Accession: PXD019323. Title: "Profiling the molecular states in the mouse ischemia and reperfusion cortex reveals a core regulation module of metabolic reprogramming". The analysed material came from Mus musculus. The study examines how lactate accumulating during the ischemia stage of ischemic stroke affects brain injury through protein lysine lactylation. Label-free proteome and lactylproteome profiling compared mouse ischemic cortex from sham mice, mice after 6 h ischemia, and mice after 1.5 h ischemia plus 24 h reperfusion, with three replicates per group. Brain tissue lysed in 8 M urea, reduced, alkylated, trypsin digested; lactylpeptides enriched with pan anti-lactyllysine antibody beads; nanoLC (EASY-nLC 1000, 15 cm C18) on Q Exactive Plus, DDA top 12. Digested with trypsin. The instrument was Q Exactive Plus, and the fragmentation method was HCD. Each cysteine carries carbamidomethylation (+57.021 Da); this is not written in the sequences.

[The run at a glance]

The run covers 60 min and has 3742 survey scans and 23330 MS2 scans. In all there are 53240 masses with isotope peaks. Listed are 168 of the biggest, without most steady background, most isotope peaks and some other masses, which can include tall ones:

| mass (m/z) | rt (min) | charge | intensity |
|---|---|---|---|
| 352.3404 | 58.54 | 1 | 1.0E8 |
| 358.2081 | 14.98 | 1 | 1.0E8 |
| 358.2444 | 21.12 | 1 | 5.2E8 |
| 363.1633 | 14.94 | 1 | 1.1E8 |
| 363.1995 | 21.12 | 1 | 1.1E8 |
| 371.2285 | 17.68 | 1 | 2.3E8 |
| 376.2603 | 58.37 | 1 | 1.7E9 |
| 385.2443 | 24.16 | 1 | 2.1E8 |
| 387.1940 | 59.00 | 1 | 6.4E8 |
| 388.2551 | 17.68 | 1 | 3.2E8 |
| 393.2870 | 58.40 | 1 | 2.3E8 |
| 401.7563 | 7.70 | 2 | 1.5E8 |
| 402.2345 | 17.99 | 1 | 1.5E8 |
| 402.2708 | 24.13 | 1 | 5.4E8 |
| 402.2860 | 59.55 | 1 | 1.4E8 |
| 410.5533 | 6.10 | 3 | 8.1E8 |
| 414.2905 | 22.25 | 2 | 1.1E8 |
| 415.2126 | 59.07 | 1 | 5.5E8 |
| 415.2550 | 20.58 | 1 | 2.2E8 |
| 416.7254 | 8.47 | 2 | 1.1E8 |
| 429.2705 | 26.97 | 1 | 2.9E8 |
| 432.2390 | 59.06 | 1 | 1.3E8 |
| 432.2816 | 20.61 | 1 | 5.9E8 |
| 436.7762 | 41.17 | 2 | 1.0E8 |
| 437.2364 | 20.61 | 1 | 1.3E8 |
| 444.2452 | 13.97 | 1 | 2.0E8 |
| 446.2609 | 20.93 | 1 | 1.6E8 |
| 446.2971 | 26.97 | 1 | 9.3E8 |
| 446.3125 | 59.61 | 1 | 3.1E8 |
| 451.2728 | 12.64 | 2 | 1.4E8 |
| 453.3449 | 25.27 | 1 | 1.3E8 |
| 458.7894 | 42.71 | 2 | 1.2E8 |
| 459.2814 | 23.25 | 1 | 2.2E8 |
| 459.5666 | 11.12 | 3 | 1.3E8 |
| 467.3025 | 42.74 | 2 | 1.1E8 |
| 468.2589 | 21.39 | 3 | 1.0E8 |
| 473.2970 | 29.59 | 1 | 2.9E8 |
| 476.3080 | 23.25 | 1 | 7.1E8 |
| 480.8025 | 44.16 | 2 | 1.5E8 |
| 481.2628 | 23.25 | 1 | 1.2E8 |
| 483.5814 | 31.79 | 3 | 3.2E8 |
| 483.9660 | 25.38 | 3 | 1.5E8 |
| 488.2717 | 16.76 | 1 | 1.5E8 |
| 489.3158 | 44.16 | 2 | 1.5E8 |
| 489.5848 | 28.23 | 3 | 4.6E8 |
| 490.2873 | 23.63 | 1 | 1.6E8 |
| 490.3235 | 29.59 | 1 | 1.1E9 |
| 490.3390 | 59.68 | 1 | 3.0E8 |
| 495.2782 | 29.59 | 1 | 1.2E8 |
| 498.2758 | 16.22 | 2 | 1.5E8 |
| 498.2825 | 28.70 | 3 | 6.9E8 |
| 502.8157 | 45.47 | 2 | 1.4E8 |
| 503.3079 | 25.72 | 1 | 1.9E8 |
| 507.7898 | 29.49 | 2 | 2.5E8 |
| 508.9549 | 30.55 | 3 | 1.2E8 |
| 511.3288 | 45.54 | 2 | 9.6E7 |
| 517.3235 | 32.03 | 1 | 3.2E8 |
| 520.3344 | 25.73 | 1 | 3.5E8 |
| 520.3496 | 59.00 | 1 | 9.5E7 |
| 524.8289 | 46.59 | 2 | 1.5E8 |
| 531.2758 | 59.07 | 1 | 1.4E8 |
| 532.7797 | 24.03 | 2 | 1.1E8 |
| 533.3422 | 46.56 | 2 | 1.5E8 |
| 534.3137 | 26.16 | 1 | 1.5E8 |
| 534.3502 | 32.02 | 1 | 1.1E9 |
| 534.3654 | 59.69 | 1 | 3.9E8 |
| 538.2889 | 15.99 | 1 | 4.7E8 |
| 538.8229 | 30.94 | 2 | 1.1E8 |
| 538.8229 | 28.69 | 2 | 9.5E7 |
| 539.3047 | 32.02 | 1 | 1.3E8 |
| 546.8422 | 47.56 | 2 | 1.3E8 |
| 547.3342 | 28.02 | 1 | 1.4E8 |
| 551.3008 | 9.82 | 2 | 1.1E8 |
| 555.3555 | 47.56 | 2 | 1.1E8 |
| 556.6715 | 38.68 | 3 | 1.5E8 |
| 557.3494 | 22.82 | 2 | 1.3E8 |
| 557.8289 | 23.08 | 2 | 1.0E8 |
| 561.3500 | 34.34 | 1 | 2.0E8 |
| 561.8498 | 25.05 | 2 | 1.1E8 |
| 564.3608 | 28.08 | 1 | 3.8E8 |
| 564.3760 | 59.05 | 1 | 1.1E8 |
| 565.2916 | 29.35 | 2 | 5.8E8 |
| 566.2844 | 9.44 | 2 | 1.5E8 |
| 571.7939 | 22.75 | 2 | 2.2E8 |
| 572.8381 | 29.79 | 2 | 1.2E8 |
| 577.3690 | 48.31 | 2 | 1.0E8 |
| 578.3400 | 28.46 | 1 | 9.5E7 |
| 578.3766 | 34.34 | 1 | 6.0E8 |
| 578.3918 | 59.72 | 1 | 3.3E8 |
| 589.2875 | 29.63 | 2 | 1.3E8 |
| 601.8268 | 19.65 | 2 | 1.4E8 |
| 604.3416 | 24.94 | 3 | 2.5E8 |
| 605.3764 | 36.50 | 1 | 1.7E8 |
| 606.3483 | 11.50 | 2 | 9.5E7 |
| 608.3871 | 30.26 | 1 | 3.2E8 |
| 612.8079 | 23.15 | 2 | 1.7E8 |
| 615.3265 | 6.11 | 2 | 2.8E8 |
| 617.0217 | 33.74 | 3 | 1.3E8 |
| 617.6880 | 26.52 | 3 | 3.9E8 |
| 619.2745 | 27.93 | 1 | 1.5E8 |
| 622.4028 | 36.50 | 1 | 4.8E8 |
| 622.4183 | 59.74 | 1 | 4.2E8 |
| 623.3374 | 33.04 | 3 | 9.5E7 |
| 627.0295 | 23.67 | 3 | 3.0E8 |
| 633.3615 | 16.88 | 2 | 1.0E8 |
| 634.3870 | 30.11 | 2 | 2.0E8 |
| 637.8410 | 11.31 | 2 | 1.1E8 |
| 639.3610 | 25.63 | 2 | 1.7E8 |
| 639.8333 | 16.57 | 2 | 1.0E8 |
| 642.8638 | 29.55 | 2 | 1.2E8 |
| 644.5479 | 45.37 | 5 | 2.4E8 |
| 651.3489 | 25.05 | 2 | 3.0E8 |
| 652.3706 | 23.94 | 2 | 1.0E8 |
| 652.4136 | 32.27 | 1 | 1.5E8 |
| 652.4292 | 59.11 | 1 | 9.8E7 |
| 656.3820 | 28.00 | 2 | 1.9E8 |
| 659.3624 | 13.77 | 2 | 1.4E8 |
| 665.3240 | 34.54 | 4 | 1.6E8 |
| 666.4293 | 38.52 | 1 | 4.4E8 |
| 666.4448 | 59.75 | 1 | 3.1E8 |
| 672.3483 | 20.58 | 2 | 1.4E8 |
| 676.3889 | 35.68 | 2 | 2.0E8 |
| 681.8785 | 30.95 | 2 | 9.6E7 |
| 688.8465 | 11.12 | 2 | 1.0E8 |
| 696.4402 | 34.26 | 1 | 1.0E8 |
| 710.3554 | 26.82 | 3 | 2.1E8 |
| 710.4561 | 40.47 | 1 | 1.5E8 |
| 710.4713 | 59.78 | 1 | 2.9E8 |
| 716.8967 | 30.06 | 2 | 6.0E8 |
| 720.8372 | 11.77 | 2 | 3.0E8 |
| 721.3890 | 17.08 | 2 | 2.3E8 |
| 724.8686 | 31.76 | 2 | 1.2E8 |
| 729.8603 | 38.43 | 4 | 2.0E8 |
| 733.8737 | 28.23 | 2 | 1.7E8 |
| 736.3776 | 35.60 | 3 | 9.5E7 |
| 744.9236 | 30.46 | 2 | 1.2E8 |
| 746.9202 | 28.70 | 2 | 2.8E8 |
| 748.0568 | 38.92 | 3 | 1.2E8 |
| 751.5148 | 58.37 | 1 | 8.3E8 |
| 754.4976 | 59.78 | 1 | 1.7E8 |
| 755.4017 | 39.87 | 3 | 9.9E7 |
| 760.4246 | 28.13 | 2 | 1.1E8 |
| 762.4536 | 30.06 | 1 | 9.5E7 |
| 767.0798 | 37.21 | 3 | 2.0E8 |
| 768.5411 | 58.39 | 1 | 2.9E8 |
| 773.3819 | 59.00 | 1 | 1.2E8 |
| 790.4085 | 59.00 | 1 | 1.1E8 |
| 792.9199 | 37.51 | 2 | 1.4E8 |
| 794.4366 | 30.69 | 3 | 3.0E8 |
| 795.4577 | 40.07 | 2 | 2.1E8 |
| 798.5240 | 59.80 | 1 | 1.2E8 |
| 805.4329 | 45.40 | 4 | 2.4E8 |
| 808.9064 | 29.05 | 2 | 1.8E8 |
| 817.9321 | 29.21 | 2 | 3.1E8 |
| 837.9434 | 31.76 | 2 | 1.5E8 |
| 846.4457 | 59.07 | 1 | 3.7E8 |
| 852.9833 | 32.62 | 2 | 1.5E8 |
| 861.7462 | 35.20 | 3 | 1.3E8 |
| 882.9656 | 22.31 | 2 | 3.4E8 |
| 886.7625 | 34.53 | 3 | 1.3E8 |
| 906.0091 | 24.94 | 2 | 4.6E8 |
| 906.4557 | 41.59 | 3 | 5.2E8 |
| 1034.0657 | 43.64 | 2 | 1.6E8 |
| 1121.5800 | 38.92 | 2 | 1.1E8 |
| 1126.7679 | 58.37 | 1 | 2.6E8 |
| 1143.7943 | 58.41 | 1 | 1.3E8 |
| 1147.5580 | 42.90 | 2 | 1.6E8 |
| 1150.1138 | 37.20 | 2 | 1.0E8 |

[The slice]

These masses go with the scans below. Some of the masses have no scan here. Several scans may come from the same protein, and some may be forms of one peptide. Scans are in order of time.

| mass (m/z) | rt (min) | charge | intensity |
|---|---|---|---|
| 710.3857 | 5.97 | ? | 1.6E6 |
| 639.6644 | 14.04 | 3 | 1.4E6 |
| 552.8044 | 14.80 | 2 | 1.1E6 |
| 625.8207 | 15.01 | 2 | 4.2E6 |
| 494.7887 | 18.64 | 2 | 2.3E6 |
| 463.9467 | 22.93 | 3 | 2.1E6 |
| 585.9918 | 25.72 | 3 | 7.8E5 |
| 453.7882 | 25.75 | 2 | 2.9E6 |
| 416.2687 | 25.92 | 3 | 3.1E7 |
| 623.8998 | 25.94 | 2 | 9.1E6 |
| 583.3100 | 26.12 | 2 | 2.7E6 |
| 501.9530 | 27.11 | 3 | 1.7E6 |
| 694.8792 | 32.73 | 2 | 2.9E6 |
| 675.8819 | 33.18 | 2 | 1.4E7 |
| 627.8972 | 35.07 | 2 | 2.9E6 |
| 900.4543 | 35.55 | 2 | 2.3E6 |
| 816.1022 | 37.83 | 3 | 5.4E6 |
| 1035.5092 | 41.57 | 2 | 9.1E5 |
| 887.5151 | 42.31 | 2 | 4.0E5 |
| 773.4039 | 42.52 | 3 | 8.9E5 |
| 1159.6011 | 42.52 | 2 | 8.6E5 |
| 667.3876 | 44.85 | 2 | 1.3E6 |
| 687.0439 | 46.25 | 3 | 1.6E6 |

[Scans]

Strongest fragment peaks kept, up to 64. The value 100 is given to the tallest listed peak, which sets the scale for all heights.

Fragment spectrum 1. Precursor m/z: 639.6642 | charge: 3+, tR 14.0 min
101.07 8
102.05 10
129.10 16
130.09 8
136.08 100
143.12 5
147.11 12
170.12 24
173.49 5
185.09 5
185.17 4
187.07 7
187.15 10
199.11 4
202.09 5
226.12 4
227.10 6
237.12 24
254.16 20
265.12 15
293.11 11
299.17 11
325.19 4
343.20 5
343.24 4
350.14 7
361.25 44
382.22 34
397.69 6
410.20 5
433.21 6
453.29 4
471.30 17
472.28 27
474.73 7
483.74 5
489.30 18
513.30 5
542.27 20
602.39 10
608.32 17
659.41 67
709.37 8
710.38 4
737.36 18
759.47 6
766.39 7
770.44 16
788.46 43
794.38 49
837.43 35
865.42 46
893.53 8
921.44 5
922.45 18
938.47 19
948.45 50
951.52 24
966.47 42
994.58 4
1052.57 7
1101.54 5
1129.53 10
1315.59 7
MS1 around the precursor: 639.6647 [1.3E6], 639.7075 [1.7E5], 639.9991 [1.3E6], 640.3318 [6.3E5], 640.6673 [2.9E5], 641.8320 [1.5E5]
Match: RPQPEEGATYEGIQK[+86.0368]K
How sure: 0.90
Marked peaks:
147.11	y1
361.25	y2
489.30	y3
602.39	y4
659.41	y5
788.46	y6
951.52	y7
1052.57	y8
254.16	b2
382.22	b3
608.32	b5
737.36	b6
794.38	b7
397.69	b7++
865.42	b8
433.21	b8++
966.47	b9
483.74	b9++
1129.53	b10
1315.59	b12
129.10	y1-H2O
130.09	y1-NH3
343.24	y2-H2O
471.30	y3-H2O
472.28	y3-NH3
770.44	y6-H2O
948.45	b9-H2O
474.73	b9-H2O++
709.37	a6
766.39	a7
837.43	a8
938.47	a9
1101.54	a10
187.07	EG internal
199.11	PE-CO internal
226.12	PQ internal
227.10	PE internal
237.12	TY-CO internal
265.12	TY internal
293.11	YE internal
299.17	GIQ internal
343.20	QK[+86.0368] internal
350.14	YEG internal
513.30	GIQK[+86.0368] internal
101.07	imm(Q)
102.05	imm(E)
136.08	imm(Y)

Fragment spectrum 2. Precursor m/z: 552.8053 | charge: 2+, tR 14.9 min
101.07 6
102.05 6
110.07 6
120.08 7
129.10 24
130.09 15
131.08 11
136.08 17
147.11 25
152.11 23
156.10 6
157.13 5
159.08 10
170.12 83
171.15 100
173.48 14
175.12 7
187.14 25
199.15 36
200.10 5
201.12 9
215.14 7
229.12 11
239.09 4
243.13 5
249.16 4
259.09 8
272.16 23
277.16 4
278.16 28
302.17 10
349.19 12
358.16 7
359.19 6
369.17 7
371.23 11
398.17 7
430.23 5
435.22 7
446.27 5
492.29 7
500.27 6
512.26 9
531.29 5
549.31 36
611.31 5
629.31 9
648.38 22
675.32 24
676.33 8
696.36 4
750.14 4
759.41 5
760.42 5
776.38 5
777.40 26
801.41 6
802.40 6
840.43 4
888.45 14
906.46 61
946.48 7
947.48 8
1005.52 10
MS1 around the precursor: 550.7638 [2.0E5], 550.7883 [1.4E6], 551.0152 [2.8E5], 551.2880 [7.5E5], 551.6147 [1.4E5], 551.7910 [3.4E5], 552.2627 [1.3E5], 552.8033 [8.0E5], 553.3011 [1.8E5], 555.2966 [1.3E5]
Match: VVEEVGK[+86.0368]MK
How sure: 0.90
Marked peaks:
147.11	y1
278.16	y2
492.29	y3
549.31	y4
648.38	y5
777.40	y6
906.46	y7
1005.52	y8
199.15	b2
129.10	y1-H2O
130.09	y1-NH3
759.41	y6-H2O
888.45	y7-H2O
171.15	a2
201.12	VE-CO internal
229.12	VE internal
259.09	EE internal
272.16	GK[+86.0368] internal
358.16	VEE internal
371.23	VGK[+86.0368] internal
500.27	EVGK[+86.0368] internal
102.05	imm(E)

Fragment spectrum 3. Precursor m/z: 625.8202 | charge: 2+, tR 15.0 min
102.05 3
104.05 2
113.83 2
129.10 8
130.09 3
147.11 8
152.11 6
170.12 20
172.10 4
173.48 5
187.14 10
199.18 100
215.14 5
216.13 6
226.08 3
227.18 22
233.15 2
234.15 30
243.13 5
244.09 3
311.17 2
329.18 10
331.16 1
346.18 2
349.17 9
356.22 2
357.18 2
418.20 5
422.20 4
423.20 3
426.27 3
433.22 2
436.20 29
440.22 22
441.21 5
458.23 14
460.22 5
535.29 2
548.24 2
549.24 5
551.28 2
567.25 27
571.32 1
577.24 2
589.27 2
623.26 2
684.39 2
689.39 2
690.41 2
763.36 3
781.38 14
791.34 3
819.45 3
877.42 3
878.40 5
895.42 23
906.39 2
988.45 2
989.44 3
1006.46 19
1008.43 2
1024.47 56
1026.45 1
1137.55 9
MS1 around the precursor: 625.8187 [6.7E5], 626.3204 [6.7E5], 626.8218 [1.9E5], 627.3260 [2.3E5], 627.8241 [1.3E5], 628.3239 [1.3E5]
Match: LIENK[+86.0368]MSDSK
How sure: 0.90
Marked peaks:
147.11	y1
234.15	y2
349.17	y3
436.20	y4
567.25	y5
781.38	y6
895.42	y7
1024.47	y8
1137.55	y9
227.18	b2
356.22	b3
684.39	b5
129.10	y1-H2O
130.09	y1-NH3
216.13	y2-H2O
331.16	y3-H2O
418.20	y4-H2O
549.24	y5-H2O
763.36	y6-H2O
877.42	y7-H2O
878.40	y7-NH3
1006.46	y8-H2O
199.18	a2
215.14	IE-CO internal
226.08	EN-H2O internal
243.13	IE internal
244.09	EN internal
329.18	NK[+86.0368] internal
346.18	K[+86.0368]M internal
357.18	IEN internal
433.22	K[+86.0368]MS internal
440.22	ENK[+86.0368]-H2O internal
458.23	ENK[+86.0368] internal
460.22	NK[+86.0368]M internal
548.24	K[+86.0368]MSD internal
589.27	ENK[+86.0368]M internal
102.05	imm(E)
104.05	imm(M)

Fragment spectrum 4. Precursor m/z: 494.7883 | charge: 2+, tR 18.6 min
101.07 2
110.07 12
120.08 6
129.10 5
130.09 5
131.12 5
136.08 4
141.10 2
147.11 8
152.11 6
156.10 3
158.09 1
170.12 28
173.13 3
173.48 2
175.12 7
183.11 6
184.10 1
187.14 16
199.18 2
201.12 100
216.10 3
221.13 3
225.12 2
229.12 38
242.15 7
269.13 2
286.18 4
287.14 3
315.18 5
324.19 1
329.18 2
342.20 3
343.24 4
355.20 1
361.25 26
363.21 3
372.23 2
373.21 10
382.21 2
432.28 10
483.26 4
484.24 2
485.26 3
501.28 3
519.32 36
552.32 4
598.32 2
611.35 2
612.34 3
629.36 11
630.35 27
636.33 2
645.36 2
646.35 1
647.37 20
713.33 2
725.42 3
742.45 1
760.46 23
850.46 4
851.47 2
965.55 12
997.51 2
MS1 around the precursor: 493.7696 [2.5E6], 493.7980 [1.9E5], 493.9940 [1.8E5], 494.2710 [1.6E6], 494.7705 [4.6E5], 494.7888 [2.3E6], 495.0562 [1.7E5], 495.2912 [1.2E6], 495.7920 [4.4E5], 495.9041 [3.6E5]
Match: DLLQSAK[+86.0368]K
How sure: 0.90
Marked peaks:
147.11	y1
361.25	y2
432.28	y3
519.32	y4
647.37	y5
324.19	y5++
760.46	y6
229.12	b2
342.20	b3
129.10	y1-H2O
130.09	y1-NH3
343.24	y2-H2O
629.36	y5-H2O
630.35	y5-NH3
315.18	y5-H2O++
742.45	y6-H2O
201.12	a2
216.10	QS internal
242.15	LQ internal
269.13	QSA-H2O internal
286.18	AK[+86.0368] internal
287.14	QSA internal
329.18	LQS internal
355.20	SAK[+86.0368]-H2O internal
373.21	SAK[+86.0368] internal
101.07	imm(Q)

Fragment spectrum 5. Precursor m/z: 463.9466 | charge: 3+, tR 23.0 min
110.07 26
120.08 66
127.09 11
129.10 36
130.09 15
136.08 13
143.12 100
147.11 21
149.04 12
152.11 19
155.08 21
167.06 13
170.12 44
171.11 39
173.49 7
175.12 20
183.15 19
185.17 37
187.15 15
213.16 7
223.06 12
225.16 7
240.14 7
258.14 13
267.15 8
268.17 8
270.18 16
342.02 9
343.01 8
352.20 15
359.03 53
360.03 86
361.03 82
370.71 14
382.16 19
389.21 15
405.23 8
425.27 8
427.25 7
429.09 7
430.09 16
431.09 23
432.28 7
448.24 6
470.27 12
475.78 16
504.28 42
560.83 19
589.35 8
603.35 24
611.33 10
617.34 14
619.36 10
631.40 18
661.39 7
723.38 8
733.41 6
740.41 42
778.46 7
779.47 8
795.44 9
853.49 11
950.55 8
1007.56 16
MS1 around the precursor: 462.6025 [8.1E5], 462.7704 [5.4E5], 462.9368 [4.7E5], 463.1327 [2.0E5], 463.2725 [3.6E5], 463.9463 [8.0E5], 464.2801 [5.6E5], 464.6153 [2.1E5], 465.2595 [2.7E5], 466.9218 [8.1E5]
Match: GLVLGPIHK[+86.0368]NQK
How sure: 0.90
Marked peaks:
147.11	y1
389.21	y3
603.35	y4
740.41	y5
370.71	y5++
853.49	y6
427.25	y6++
950.55	y7
475.78	y7++
1007.56	y8
504.28	y8++
560.83	y9++
171.11	b2
270.18	b3
129.10	y1-H2O
130.09	y1-NH3
258.14	y2-NH3
723.38	y5-NH3
143.12	a2
268.17	LGP internal
405.23	GPIH internal
110.07	imm(H)

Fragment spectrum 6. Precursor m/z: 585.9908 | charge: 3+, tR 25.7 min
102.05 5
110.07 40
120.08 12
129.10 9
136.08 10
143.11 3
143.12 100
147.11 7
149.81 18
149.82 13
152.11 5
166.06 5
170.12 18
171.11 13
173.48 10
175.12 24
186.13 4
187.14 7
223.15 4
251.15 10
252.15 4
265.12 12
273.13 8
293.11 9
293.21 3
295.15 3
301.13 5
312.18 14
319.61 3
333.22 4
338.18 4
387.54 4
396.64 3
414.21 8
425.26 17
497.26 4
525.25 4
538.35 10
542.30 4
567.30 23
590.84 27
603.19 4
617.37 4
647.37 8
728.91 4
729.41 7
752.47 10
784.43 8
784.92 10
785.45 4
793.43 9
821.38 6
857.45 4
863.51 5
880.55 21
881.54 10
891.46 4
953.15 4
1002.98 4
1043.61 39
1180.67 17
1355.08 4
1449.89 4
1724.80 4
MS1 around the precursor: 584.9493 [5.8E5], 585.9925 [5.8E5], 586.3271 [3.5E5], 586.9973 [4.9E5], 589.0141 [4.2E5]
Match: GIEYLHYQK[+86.0368]IIHR
How sure: 0.90
Marked peaks:
175.12	y1
312.18	y2
425.26	y3
538.35	y4
752.47	y5
880.55	y6
1043.61	y7
1180.67	y8
590.84	y8++
647.37	y9++
728.91	y10++
793.43	y11++
171.11	b2
295.15	y2-NH3
863.51	y6-NH3
784.43	y11-H2O++
784.92	y11-NH3++
143.12	a2
223.15	LH-CO internal
251.15	LH internal
265.12	EY-CO internal
273.13	HY-CO internal
293.11	EY internal
301.13	HY internal
414.21	YLH internal
102.05	imm(E)
110.07	imm(H)
136.08	imm(Y)
729.41	y10++ isotope

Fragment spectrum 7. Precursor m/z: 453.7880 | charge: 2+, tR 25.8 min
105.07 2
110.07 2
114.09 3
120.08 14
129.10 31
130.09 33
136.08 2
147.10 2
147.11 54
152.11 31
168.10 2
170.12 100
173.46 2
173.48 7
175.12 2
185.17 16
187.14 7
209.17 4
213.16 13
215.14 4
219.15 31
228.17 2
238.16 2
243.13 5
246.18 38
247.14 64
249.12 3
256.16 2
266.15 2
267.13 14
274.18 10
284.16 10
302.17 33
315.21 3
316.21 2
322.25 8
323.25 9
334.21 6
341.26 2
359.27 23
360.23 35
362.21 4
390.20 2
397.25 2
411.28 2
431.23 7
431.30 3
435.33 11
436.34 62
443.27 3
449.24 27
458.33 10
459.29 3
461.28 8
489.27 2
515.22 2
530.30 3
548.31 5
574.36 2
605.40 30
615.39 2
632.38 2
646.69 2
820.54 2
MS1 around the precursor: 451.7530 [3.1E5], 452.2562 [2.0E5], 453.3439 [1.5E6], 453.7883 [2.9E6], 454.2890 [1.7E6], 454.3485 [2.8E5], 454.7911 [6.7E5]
Match: SK[+86.0368]FVLVK
How sure: 0.90
Marked peaks:
147.11	y1
246.18	y2
359.27	y3
458.33	y4
605.40	y5
302.17	b2
449.24	b3
548.31	b4
129.10	y1-H2O
130.09	y1-NH3
228.17	y2-H2O
284.16	b2-H2O
431.23	b3-H2O
530.30	b4-H2O
274.18	a2
360.23	FVL internal
461.28	K[+86.0368]FV internal
574.36	K[+86.0368]FVL internal
120.08	imm(F)

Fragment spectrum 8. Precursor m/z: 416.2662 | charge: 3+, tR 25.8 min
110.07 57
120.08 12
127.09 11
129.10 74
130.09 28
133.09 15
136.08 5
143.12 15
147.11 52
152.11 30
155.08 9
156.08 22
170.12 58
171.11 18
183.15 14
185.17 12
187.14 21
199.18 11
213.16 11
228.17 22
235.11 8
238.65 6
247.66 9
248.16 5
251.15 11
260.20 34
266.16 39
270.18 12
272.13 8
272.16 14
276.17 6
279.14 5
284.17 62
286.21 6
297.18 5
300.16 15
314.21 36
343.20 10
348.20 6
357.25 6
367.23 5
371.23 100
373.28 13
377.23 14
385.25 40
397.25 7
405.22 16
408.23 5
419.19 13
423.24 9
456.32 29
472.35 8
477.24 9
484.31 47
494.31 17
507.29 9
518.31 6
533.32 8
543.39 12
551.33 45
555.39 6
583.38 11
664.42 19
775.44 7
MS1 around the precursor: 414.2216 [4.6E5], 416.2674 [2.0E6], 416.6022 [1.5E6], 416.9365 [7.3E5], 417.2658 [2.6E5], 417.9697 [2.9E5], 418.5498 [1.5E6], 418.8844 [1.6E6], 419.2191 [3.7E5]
Match: VK[+86.0368]GLVLGPIHK
How sure: 0.70
Other contenders: anything else (0.30)
Marked peaks:
147.11	y1
284.17	y2
397.25	y3
494.31	y4
247.66	y4++
551.33	y5
276.17	y5++
664.42	y6
314.21	b2
371.23	b3
484.31	b4
583.38	b5
129.10	y1-H2O
130.09	y1-NH3
266.16	y2-H2O
297.18	b2-NH3
286.21	a2
456.32	a4
555.39	a5
127.09	GP-CO internal
143.12	GL-CO internal
155.08	GP internal
171.11	GL internal
185.17	LV-CO internal
213.16	LV internal
251.15	IH internal
270.18	GLV internal
272.16	K[+86.0368]G internal
348.20	PIH internal
367.23	VLGP internal
385.25	K[+86.0368]GL internal
405.22	GPIH internal
110.07	imm(H)

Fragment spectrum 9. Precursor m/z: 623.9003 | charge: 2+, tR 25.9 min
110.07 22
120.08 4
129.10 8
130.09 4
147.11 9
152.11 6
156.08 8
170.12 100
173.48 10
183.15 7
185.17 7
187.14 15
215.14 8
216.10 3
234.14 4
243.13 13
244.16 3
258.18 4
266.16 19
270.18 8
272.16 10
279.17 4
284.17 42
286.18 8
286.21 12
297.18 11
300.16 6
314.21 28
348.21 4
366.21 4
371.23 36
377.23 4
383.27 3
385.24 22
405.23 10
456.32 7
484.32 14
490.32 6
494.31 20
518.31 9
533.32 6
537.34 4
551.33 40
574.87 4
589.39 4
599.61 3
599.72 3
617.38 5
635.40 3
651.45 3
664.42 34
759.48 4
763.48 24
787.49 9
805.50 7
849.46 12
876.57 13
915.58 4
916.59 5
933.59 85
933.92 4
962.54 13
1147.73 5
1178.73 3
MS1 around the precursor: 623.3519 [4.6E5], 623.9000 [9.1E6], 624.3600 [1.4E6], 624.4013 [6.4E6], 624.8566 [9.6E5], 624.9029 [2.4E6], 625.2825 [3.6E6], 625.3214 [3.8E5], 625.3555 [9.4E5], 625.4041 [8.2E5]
Match: VK[+86.0368]GLVLGPIHK
How sure: 0.90
Marked peaks:
147.11	y1
284.17	y2
494.31	y4
551.33	y5
664.42	y6
763.48	y7
876.57	y8
933.59	y9
1147.73	y10
314.21	b2
371.23	b3
484.32	b4
129.10	y1-H2O
130.09	y1-NH3
266.16	y2-H2O
297.18	b2-NH3
286.21	a2
456.32	a4
244.16	K[+86.0368]G-CO internal
270.18	GLV internal
272.16	K[+86.0368]G internal
348.21	PIH internal
383.27	GLVL internal
385.24	K[+86.0368]GL internal
405.23	GPIH internal
110.07	imm(H)

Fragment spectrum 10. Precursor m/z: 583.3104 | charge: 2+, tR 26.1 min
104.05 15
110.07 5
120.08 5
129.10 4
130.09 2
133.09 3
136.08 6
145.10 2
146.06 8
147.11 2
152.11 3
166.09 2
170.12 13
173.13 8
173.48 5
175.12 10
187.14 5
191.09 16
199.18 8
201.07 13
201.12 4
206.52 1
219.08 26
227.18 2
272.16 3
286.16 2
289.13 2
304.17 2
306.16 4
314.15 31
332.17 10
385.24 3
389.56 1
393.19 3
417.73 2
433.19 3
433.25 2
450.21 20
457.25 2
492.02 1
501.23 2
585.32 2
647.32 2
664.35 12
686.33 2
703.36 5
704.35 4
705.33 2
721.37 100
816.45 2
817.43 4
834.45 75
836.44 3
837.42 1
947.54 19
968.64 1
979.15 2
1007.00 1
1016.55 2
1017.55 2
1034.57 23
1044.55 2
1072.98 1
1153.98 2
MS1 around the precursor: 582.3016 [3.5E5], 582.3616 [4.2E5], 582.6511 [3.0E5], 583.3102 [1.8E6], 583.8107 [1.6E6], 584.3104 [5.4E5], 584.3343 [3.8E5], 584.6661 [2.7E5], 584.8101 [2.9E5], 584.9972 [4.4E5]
Match: MSILGK[+86.0368]GSMR
How sure: 0.90
Marked peaks:
175.12	y1
306.16	y2
393.19	y3
450.21	y4
664.35	y5
721.37	y6
834.45	y7
417.73	y7++
947.54	y8
1034.57	y9
219.08	b2
332.17	b3
289.13	y2-NH3
433.19	y4-NH3
647.32	y5-NH3
703.36	y6-H2O
704.35	y6-NH3
816.45	y7-H2O
817.43	y7-NH3
1017.55	y9-NH3
201.07	b2-H2O
314.15	b3-H2O
191.09	a2
304.17	a3
173.13	SI-CO internal
199.18	IL-CO internal
201.12	SI internal
227.18	IL internal
272.16	GK[+86.0368] internal
385.24	LGK[+86.0368] internal
104.05	imm(M)

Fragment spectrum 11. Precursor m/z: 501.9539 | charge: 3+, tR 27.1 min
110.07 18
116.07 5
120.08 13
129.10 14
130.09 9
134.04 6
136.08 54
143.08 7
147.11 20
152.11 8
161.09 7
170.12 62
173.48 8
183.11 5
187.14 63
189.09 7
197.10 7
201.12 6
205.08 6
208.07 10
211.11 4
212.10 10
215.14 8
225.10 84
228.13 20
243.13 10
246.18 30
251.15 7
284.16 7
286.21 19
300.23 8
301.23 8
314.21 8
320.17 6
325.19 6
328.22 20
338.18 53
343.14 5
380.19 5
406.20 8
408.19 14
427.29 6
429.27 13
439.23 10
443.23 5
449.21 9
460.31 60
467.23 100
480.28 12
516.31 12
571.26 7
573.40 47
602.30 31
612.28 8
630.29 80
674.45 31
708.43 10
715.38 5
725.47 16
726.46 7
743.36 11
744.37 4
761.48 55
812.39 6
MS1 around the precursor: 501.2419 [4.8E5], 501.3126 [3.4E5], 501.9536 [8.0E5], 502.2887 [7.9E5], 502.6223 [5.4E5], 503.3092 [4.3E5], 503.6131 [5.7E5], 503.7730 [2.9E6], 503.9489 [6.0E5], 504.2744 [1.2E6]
Match: SHLEYLSTLK[+86.0368]VK
How sure: 0.90
Marked peaks:
147.11	y1
246.18	y2
460.31	y3
573.40	y4
674.45	y5
761.48	y6
225.10	b2
338.18	b3
467.23	b4
630.29	b5
129.10	y1-H2O
130.09	y1-NH3
429.27	y7-NH3++
320.17	b3-H2O
612.28	b5-H2O
812.39	b7-H2O
197.10	a2
439.23	a4
602.30	a5
161.09	ST-CO internal
183.11	LS-H2O internal
187.14	TL-CO internal
189.09	ST internal
201.12	LS internal
215.14	TL internal
243.13	LE internal
251.15	HL internal
286.21	K[+86.0368]V-CO internal
300.23	LK[+86.0368]-CO internal
314.21	K[+86.0368]V internal
328.22	LK[+86.0368] internal
380.19	HLE internal
406.20	LEY internal
427.29	LK[+86.0368]V internal
516.31	STLK[+86.0368] internal
110.07	imm(H)
136.08	imm(Y)

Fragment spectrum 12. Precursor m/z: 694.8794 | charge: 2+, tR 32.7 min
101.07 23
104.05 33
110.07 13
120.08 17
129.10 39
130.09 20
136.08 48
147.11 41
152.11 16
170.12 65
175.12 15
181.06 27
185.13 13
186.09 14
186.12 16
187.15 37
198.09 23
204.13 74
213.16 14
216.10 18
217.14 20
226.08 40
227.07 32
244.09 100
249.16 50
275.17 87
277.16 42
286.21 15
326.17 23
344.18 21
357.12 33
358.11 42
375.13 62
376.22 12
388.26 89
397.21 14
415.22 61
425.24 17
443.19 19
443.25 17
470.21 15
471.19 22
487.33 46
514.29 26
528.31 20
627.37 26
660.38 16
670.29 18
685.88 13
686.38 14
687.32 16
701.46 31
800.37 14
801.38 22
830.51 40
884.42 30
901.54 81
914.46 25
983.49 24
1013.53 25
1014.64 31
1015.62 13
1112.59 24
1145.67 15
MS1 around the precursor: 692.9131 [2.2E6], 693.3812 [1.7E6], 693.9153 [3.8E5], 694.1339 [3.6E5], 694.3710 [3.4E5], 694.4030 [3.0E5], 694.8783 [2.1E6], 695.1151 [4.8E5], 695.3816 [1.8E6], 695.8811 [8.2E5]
Match: QDMLAEK[+86.0368]VLAGK
How sure: 0.90
Marked peaks:
147.11	y1
204.13	y2
275.17	y3
388.26	y4
487.33	y5
701.46	y6
830.51	y7
901.54	y8
1145.67	y10
244.09	b2
375.13	b3
129.10	y1-H2O
130.09	y1-NH3
186.12	y2-H2O
226.08	b2-H2O
227.07	b2-NH3
357.12	b3-H2O
358.11	b3-NH3
470.21	b4-H2O
471.19	b4-NH3
670.29	b6-H2O
884.42	b7-H2O
983.49	b8-H2O
101.07	a1
216.10	a2
185.13	LA internal
213.16	VL internal
326.17	EK[+86.0368]-H2O internal
344.18	EK[+86.0368] internal
397.21	AEK[+86.0368]-H2O internal
415.22	AEK[+86.0368] internal
425.24	EK[+86.0368]V-H2O internal
443.25	EK[+86.0368]V internal
514.29	AEK[+86.0368]V internal
528.31	LAEK[+86.0368] internal
104.05	imm(M)

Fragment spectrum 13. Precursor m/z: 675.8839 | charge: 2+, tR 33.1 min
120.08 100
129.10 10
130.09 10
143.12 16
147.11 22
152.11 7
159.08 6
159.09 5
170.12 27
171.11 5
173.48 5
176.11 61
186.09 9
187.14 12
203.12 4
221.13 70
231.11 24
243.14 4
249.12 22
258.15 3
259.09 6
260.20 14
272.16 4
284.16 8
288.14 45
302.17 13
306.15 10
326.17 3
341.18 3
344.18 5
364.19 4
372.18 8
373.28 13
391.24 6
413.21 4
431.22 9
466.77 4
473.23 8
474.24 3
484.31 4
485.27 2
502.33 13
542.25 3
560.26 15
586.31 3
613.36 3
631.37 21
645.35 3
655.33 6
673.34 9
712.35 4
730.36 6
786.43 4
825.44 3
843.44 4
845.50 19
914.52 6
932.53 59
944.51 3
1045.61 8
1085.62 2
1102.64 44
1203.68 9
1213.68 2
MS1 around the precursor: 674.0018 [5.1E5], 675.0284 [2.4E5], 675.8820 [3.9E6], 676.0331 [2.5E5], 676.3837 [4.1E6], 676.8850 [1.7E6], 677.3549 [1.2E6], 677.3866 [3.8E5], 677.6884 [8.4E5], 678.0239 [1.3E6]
Match: FTGLSK[+86.0368]EELLK
How sure: 0.90
Marked peaks:
147.11	y1
260.20	y2
373.28	y3
502.33	y4
631.37	y5
845.50	y6
932.53	y7
466.77	y7++
1045.61	y8
1102.64	y9
1203.68	y10
249.12	b2
306.15	b3
129.10	y1-H2O
130.09	y1-NH3
484.31	y4-H2O
613.36	y5-H2O
914.52	y7-H2O
1085.62	y9-NH3
231.11	b2-H2O
288.14	b3-H2O
221.13	a2
143.12	GL-CO internal
159.08	TG internal
171.11	GL internal
243.14	EL internal
258.15	GLS internal
259.09	EE internal
272.16	TGL internal
284.16	SK[+86.0368]-H2O internal
302.17	SK[+86.0368] internal
326.17	K[+86.0368]E-H2O internal
344.18	K[+86.0368]E internal
372.18	EEL internal
413.21	SK[+86.0368]E-H2O internal
431.22	SK[+86.0368]E internal
473.23	K[+86.0368]EE internal
485.27	EELL internal
560.26	SK[+86.0368]EE internal
586.31	K[+86.0368]EEL internal
120.08	imm(F)

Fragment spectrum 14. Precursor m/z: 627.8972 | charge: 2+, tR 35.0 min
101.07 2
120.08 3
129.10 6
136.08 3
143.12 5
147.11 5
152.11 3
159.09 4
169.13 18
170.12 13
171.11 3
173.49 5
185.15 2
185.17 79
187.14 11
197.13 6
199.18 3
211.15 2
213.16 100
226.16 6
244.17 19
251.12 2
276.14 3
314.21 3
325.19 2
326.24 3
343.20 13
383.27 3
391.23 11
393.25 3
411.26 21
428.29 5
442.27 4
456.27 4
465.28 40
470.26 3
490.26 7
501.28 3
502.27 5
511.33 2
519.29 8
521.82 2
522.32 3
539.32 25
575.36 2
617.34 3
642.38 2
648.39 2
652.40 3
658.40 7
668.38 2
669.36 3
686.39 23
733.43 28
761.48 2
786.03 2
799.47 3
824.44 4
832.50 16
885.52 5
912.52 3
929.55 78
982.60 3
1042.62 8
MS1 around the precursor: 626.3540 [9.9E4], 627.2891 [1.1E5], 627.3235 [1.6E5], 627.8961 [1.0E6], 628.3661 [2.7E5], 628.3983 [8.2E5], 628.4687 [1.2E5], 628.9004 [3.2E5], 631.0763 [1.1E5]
Match: VLIPVK[+86.0368]QFPK
How sure: 0.90
Marked peaks:
147.11	y1
244.17	y2
391.23	y3
519.29	y4
733.43	y5
832.50	y6
929.55	y7
465.28	y7++
1042.62	y8
521.82	y8++
213.16	b2
326.24	b3
129.10	y1-H2O
226.16	y2-H2O
501.28	y4-H2O
502.27	y4-NH3
912.52	y7-NH3
185.17	a2
169.13	PV-CO internal
197.13	PV internal
211.15	IP internal
276.14	QF internal
314.21	VK[+86.0368] internal
343.20	K[+86.0368]Q internal
411.26	PVK[+86.0368] internal
442.27	VK[+86.0368]Q internal
490.26	K[+86.0368]QF internal
539.32	PVK[+86.0368]Q internal
686.39	PVK[+86.0368]QF internal
101.07	imm(Q)
120.08	imm(F)

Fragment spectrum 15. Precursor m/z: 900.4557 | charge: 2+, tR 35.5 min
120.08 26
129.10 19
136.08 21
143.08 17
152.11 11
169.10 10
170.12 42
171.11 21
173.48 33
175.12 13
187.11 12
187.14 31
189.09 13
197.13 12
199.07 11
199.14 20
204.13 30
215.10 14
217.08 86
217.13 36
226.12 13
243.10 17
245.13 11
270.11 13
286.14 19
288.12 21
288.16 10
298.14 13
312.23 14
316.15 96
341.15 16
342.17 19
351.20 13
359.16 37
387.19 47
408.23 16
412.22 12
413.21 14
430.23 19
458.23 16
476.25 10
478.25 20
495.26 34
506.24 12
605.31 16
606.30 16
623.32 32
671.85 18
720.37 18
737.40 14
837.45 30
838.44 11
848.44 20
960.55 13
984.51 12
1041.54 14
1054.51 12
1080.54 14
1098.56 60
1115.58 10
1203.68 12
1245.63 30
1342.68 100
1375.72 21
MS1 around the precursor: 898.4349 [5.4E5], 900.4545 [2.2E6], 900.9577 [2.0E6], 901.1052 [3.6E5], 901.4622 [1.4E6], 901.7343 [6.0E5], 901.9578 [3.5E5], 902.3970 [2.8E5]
Match: TDVAAPFGGFK[+86.0368]QSGFGK
How sure: 0.90
Marked peaks:
204.13	y2
351.20	y3
408.23	y4
495.26	y5
623.32	y6
837.45	y7
984.51	y8
1041.54	y9
1098.56	y10
1245.63	y11
1342.68	y12
217.08	b2
316.15	b3
387.19	b4
458.23	b5
129.10	y1-H2O
187.11	y2-NH3
605.31	y6-H2O
606.30	y6-NH3
199.07	b2-H2O
298.14	b3-H2O
189.09	a2
288.16	a3
430.23	a5
143.08	AA internal
169.10	AP internal
171.11	VA internal
215.10	DV internal
217.13	PF-CO internal
245.13	PF internal
286.14	DVA internal
476.25	GGFK[+86.0368] internal
506.24	PFGGF internal
720.37	PFGGFK[+86.0368] internal
120.08	imm(F)

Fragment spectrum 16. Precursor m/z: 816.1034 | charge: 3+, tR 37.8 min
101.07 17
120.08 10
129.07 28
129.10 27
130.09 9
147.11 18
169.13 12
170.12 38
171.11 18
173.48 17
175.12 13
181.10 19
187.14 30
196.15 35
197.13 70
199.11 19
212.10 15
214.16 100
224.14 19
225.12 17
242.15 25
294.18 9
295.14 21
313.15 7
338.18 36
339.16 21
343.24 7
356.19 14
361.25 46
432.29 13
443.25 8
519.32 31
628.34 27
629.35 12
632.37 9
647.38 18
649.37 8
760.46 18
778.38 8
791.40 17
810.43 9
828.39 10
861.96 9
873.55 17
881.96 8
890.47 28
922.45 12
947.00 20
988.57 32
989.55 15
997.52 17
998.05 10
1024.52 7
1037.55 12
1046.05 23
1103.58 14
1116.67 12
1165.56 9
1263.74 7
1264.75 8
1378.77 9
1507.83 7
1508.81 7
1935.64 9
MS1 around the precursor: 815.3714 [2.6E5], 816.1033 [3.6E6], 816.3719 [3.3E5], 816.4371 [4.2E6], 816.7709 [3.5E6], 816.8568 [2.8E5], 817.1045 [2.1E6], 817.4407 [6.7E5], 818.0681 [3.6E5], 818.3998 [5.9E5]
Relative to scan 4, the neutral mass is about 1457.73 Da heavier. Recurring here: that scan's y1, y2, y3, y4, y5 and y6.
Match: QINPTLGSQEDFKDLLQSAK[+86.0368]K
How sure: 0.90
Marked peaks:
147.11	y1
361.25	y2
432.29	y3
519.32	y4
647.38	y5
760.46	y6
873.55	y7
988.57	y8
1116.67	y9
1263.74	y10
632.37	y10++
1378.77	y11
1507.83	y12
861.96	y14++
890.47	y15++
947.00	y16++
997.52	y17++
1046.05	y18++
242.15	b2
356.19	b3
129.10	y1-H2O
130.09	y1-NH3
343.24	y2-H2O
629.35	y5-H2O
881.96	y15-NH3++
1037.55	y18-NH3++
224.14	b2-H2O
225.12	b2-NH3
338.18	b3-H2O
339.16	b3-NH3
649.37	b6-H2O
922.45	b9-NH3
1165.56	b11-H2O
778.38	b14-H2O++
101.07	a1
214.16	a2
810.43	p-NH3+++
171.11	LG internal
181.10	PT-H2O internal
199.11	PT internal
212.10	NP internal
295.14	NPT-H2O internal
313.15	NPT internal
120.08	imm(F)
1264.75	y10 isotope

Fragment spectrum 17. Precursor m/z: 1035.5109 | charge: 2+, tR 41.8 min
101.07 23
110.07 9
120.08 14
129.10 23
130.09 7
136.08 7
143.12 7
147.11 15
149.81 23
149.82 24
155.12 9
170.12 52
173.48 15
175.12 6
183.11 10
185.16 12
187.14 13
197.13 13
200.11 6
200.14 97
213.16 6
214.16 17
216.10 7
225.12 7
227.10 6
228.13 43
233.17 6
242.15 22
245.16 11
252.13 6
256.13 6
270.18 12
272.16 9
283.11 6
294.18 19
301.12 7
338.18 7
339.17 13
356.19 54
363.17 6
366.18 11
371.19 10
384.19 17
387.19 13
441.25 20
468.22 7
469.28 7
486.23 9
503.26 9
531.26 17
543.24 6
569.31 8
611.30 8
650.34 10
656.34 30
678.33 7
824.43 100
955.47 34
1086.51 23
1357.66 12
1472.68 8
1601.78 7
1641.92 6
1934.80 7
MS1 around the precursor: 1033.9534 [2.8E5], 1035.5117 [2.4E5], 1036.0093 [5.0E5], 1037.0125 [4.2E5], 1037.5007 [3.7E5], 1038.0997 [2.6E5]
Match: NIQLEDGK[+86.0368]MMPASQFFK
How sure: 0.90
Marked peaks:
147.11	y1
294.18	y2
441.25	y3
569.31	y4
656.34	y5
824.43	y7
955.47	y8
1086.51	y9
1357.66	y11
228.13	b2
356.19	b3
469.28	b4
129.10	y1-H2O
130.09	y1-NH3
338.18	b3-H2O
339.17	b3-NH3
200.14	a2
214.16	IQ-CO internal
216.10	SQ internal
242.15	IQ internal
256.13	PAS internal
272.16	GK[+86.0368] internal
363.17	SQF internal
371.19	QLE internal
384.19	PASQ internal
387.19	DGK[+86.0368] internal
531.26	PASQF internal
101.07	imm(Q)
120.08	imm(F)

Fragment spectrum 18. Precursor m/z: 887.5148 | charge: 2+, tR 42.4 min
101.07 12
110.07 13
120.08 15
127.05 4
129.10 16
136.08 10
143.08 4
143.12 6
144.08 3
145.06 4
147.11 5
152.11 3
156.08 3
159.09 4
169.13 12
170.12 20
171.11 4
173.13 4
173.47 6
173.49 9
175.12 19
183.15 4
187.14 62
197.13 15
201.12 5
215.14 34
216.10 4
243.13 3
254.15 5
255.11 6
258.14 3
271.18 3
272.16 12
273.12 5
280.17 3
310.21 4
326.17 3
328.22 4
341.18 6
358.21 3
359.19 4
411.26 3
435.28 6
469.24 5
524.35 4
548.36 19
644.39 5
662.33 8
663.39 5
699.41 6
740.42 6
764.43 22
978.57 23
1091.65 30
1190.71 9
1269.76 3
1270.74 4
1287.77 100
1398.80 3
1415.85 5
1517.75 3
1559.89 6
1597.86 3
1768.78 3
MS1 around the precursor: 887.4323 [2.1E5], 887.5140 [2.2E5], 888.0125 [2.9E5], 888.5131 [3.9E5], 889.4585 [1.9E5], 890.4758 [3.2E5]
Match: TLGSQPVLK[+86.0368]TDIFLR
How sure: 0.90
Marked peaks:
175.12	y1
435.28	y3
548.36	y4
663.39	y5
764.43	y6
978.57	y7
1091.65	y8
1190.71	y9
1287.77	y10
644.39	y10++
1415.85	y11
1559.89	y13
215.14	b2
272.16	b3
359.19	b4
271.18	y2-NH3
1269.76	y10-H2O
1270.74	y10-NH3
1398.80	y11-NH3
699.41	y11-H2O++
197.13	b2-H2O
254.15	b3-H2O
341.18	b4-H2O
469.24	b5-H2O
187.14	a2
127.05	GS-H2O internal
143.12	LG-CO internal
145.06	GS internal
171.11	LG internal
216.10	SQ internal
255.11	GSQ-H2O internal
258.14	LGS internal
273.12	GSQ internal
310.21	PVL internal
328.22	LK[+86.0368] internal
740.42	PVLK[+86.0368]TD internal
101.07	imm(Q)
120.08	imm(F)

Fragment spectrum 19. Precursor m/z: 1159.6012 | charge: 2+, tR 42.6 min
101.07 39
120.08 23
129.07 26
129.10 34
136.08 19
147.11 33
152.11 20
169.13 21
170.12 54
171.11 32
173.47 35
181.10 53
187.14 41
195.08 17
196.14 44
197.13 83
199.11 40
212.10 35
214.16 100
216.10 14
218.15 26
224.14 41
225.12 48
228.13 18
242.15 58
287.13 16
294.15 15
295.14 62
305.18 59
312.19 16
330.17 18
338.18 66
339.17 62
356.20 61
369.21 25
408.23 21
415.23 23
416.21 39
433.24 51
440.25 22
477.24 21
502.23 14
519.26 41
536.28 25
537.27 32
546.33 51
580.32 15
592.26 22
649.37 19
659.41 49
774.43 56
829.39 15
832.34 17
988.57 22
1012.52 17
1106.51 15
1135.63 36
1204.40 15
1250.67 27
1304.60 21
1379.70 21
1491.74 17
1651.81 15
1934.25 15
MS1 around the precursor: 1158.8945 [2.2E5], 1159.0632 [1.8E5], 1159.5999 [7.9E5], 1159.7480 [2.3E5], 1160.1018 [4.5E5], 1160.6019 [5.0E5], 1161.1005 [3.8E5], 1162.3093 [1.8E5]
Relative to scan 16, the neutral mass is about 128.10 Da lighter. The peaks in common include scan 16's b2, b3 and y1. Shifted by that mass: that scan's y9 to 988.57 (y8 here), y10 to 1135.63 (y9 here), y11 to 1250.67 (y10 here), y12 to 1379.70 (y11 here).
Match: QINPTLGSQEDFK[+86.0368]DLLQSAK
How sure: 0.90
Marked peaks:
147.11	y1
218.15	y2
305.18	y3
433.24	y4
546.33	y5
659.41	y6
774.43	y7
988.57	y8
1135.63	y9
1250.67	y10
1379.70	y11
1651.81	y14
242.15	b2
356.20	b3
129.10	y1-H2O
415.23	y4-H2O
416.21	y4-NH3
224.14	b2-H2O
225.12	b2-NH3
338.18	b3-H2O
339.17	b3-NH3
536.28	b5-H2O
537.27	b5-NH3
649.37	b6-H2O
101.07	a1
214.16	a2
171.11	LG internal
181.10	PT-H2O internal
199.11	PT internal
212.10	NP internal
216.10	SQ internal
228.13	IN internal
287.13	QSA internal
312.19	PTL internal
369.21	PTLG internal
477.24	DFK[+86.0368] internal
592.26	DFK[+86.0368]D internal
120.08	imm(F)

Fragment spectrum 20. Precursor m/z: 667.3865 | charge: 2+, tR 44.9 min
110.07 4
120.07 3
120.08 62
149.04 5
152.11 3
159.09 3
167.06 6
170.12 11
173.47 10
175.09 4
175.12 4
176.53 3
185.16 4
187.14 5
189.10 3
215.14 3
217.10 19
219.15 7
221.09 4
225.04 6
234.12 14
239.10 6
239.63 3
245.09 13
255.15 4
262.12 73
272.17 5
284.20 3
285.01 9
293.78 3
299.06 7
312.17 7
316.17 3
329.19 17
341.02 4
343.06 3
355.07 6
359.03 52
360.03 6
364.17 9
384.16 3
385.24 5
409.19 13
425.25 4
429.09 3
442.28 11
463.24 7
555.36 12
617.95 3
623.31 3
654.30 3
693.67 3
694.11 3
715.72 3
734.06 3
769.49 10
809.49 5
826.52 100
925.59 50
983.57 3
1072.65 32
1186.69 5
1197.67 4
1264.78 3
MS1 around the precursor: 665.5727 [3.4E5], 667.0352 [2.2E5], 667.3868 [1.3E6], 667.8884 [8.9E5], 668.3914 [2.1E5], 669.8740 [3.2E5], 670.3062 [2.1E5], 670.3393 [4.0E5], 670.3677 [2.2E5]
Match: FNFVGK[+86.0368]LLGPR
How sure: 0.90
Marked peaks:
175.12	y1
272.17	y2
329.19	y3
442.28	y4
555.36	y5
769.49	y6
385.24	y6++
826.52	y7
925.59	y8
1072.65	y9
1186.69	y10
262.12	b2
409.19	b3
255.15	y2-NH3
312.17	y3-NH3
425.25	y4-NH3
809.49	y7-NH3
245.09	b2-NH3
234.12	a2
120.08	imm(F)

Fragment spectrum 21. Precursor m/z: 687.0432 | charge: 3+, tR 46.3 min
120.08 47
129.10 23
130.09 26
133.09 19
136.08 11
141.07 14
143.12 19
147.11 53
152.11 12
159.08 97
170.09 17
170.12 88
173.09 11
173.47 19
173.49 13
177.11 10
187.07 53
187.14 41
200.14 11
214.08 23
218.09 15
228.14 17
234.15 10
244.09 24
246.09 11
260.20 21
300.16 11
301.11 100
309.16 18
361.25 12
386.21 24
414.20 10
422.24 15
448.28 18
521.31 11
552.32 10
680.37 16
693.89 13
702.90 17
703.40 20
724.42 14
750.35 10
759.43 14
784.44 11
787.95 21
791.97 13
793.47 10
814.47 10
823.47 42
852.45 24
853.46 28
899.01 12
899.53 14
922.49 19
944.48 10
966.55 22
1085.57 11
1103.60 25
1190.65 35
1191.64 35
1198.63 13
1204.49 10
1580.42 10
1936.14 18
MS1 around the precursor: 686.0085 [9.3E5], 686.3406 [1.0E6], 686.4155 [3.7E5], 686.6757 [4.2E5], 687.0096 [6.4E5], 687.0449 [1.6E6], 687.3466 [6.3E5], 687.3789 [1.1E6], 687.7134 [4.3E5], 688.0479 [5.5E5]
Match: DAGGIAGLK[+86.0368]SHLEYLSTLK
How sure: 0.90
Marked peaks:
147.11	y1
260.20	y2
361.25	y3
448.28	y4
724.42	y6
853.46	y7
966.55	y8
1103.60	y9
552.32	y9++
1190.65	y10
702.90	y11++
759.43	y12++
787.95	y13++
823.47	y14++
187.07	b2
244.09	b3
301.11	b4
414.20	b5
129.10	y1-H2O
130.09	y1-NH3
693.89	y11-H2O++
814.47	y14-H2O++
852.45	b9-NH3
159.08	a2
386.21	a5
228.14	GGI internal
136.08	imm(Y)
703.40	y11++ isotope

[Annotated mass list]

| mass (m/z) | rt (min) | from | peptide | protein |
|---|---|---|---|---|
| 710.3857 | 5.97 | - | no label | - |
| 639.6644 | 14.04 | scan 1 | RPQPEEGATYEGIQK[+86.0368]K | Aldh1l1 |
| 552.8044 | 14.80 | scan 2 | VVEEVGK[+86.0368]MK | Aldh1l1 |
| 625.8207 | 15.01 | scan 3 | LIENK[+86.0368]MSDSK | Erp29 |
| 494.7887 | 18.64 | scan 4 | DLLQSAK[+86.0368]K | Slc3a2 |
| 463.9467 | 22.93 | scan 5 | GLVLGPIHK[+86.0368]NQK | Slc3a2 |
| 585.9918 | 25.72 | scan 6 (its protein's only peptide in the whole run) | GIEYLHYQK[+86.0368]IIHR | Camkk2 (rests on one peptide) |
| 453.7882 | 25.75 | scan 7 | SK[+86.0368]FVLVK | Erp29 |
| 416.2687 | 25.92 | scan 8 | VK[+86.0368]GLVLGPIHK (uncertain) | Slc3a2, if the peptide is right |
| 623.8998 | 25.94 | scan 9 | VK[+86.0368]GLVLGPIHK | Slc3a2 |
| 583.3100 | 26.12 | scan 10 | MSILGK[+86.0368]GSMR | Khdrbs3 (or a close relative) |
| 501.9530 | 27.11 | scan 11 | SHLEYLSTLK[+86.0368]VK | Slc3a2 |
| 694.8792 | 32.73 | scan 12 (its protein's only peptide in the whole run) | QDMLAEK[+86.0368]VLAGK | Gnal (rests on one peptide) |
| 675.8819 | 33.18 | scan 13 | FTGLSK[+86.0368]EELLK | Slc3a2 |
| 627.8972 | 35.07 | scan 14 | VLIPVK[+86.0368]QFPK | Khdrbs3 |
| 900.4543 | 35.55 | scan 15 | TDVAAPFGGFK[+86.0368]QSGFGK | Aldh1l1 |
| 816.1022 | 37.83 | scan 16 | QINPTLGSQEDFKDLLQSAK[+86.0368]K | Slc3a2 |
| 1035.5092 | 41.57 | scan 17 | NIQLEDGK[+86.0368]MMPASQFFK | Aldh1l1 |
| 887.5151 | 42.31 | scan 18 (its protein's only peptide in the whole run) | TLGSQPVLK[+86.0368]TDIFLR | Sema4a (rests on one peptide) |
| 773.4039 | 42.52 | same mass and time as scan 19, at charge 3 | QINPTLGSQEDFK[+86.0368]DLLQSAK | Slc3a2 |
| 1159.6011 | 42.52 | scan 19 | QINPTLGSQEDFK[+86.0368]DLLQSAK | Slc3a2 |
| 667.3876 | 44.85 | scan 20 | FNFVGK[+86.0368]LLGPR | Khdrbs3 (or a close relative) |
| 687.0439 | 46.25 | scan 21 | DAGGIAGLK[+86.0368]SHLEYLSTLK | Slc3a2 |

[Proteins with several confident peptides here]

- Scans 1, 2, 15 and 17: 4 peptides of Cytosolic 10-formyltetrahydrofolate dehydrogenase (Aldh1l1, Q8R0Y6). These scans cover residues 191-206, 291-307, 727-735 and 866-882 of its 902 residues.
- Scans 3 and 7: 2 peptides of Endoplasmic reticulum resident protein 29 (Erp29, P57759). These scans cover residues 55-61 and 229-238 of its 262 residues.
- Scans 4, 5, 9, 11, 13, 16, 19 and 21: 8 peptides of Amino acid transporter heavy chain SLC3A2 (Slc3a2, P10852). These scans cover residues 54-64, 130-162 and 172-192 of its 526 residues. Scan 8 may belong here too.
- Scans 10, 14 and 20: 3 peptides of KH domain-containing, RNA-binding, signal transduction-associated protein 3 (Khdrbs3, Q9R226). These scans cover residues 60-80 and 95-104 of its 346 residues. 2 of the peptides could also come from a close relative.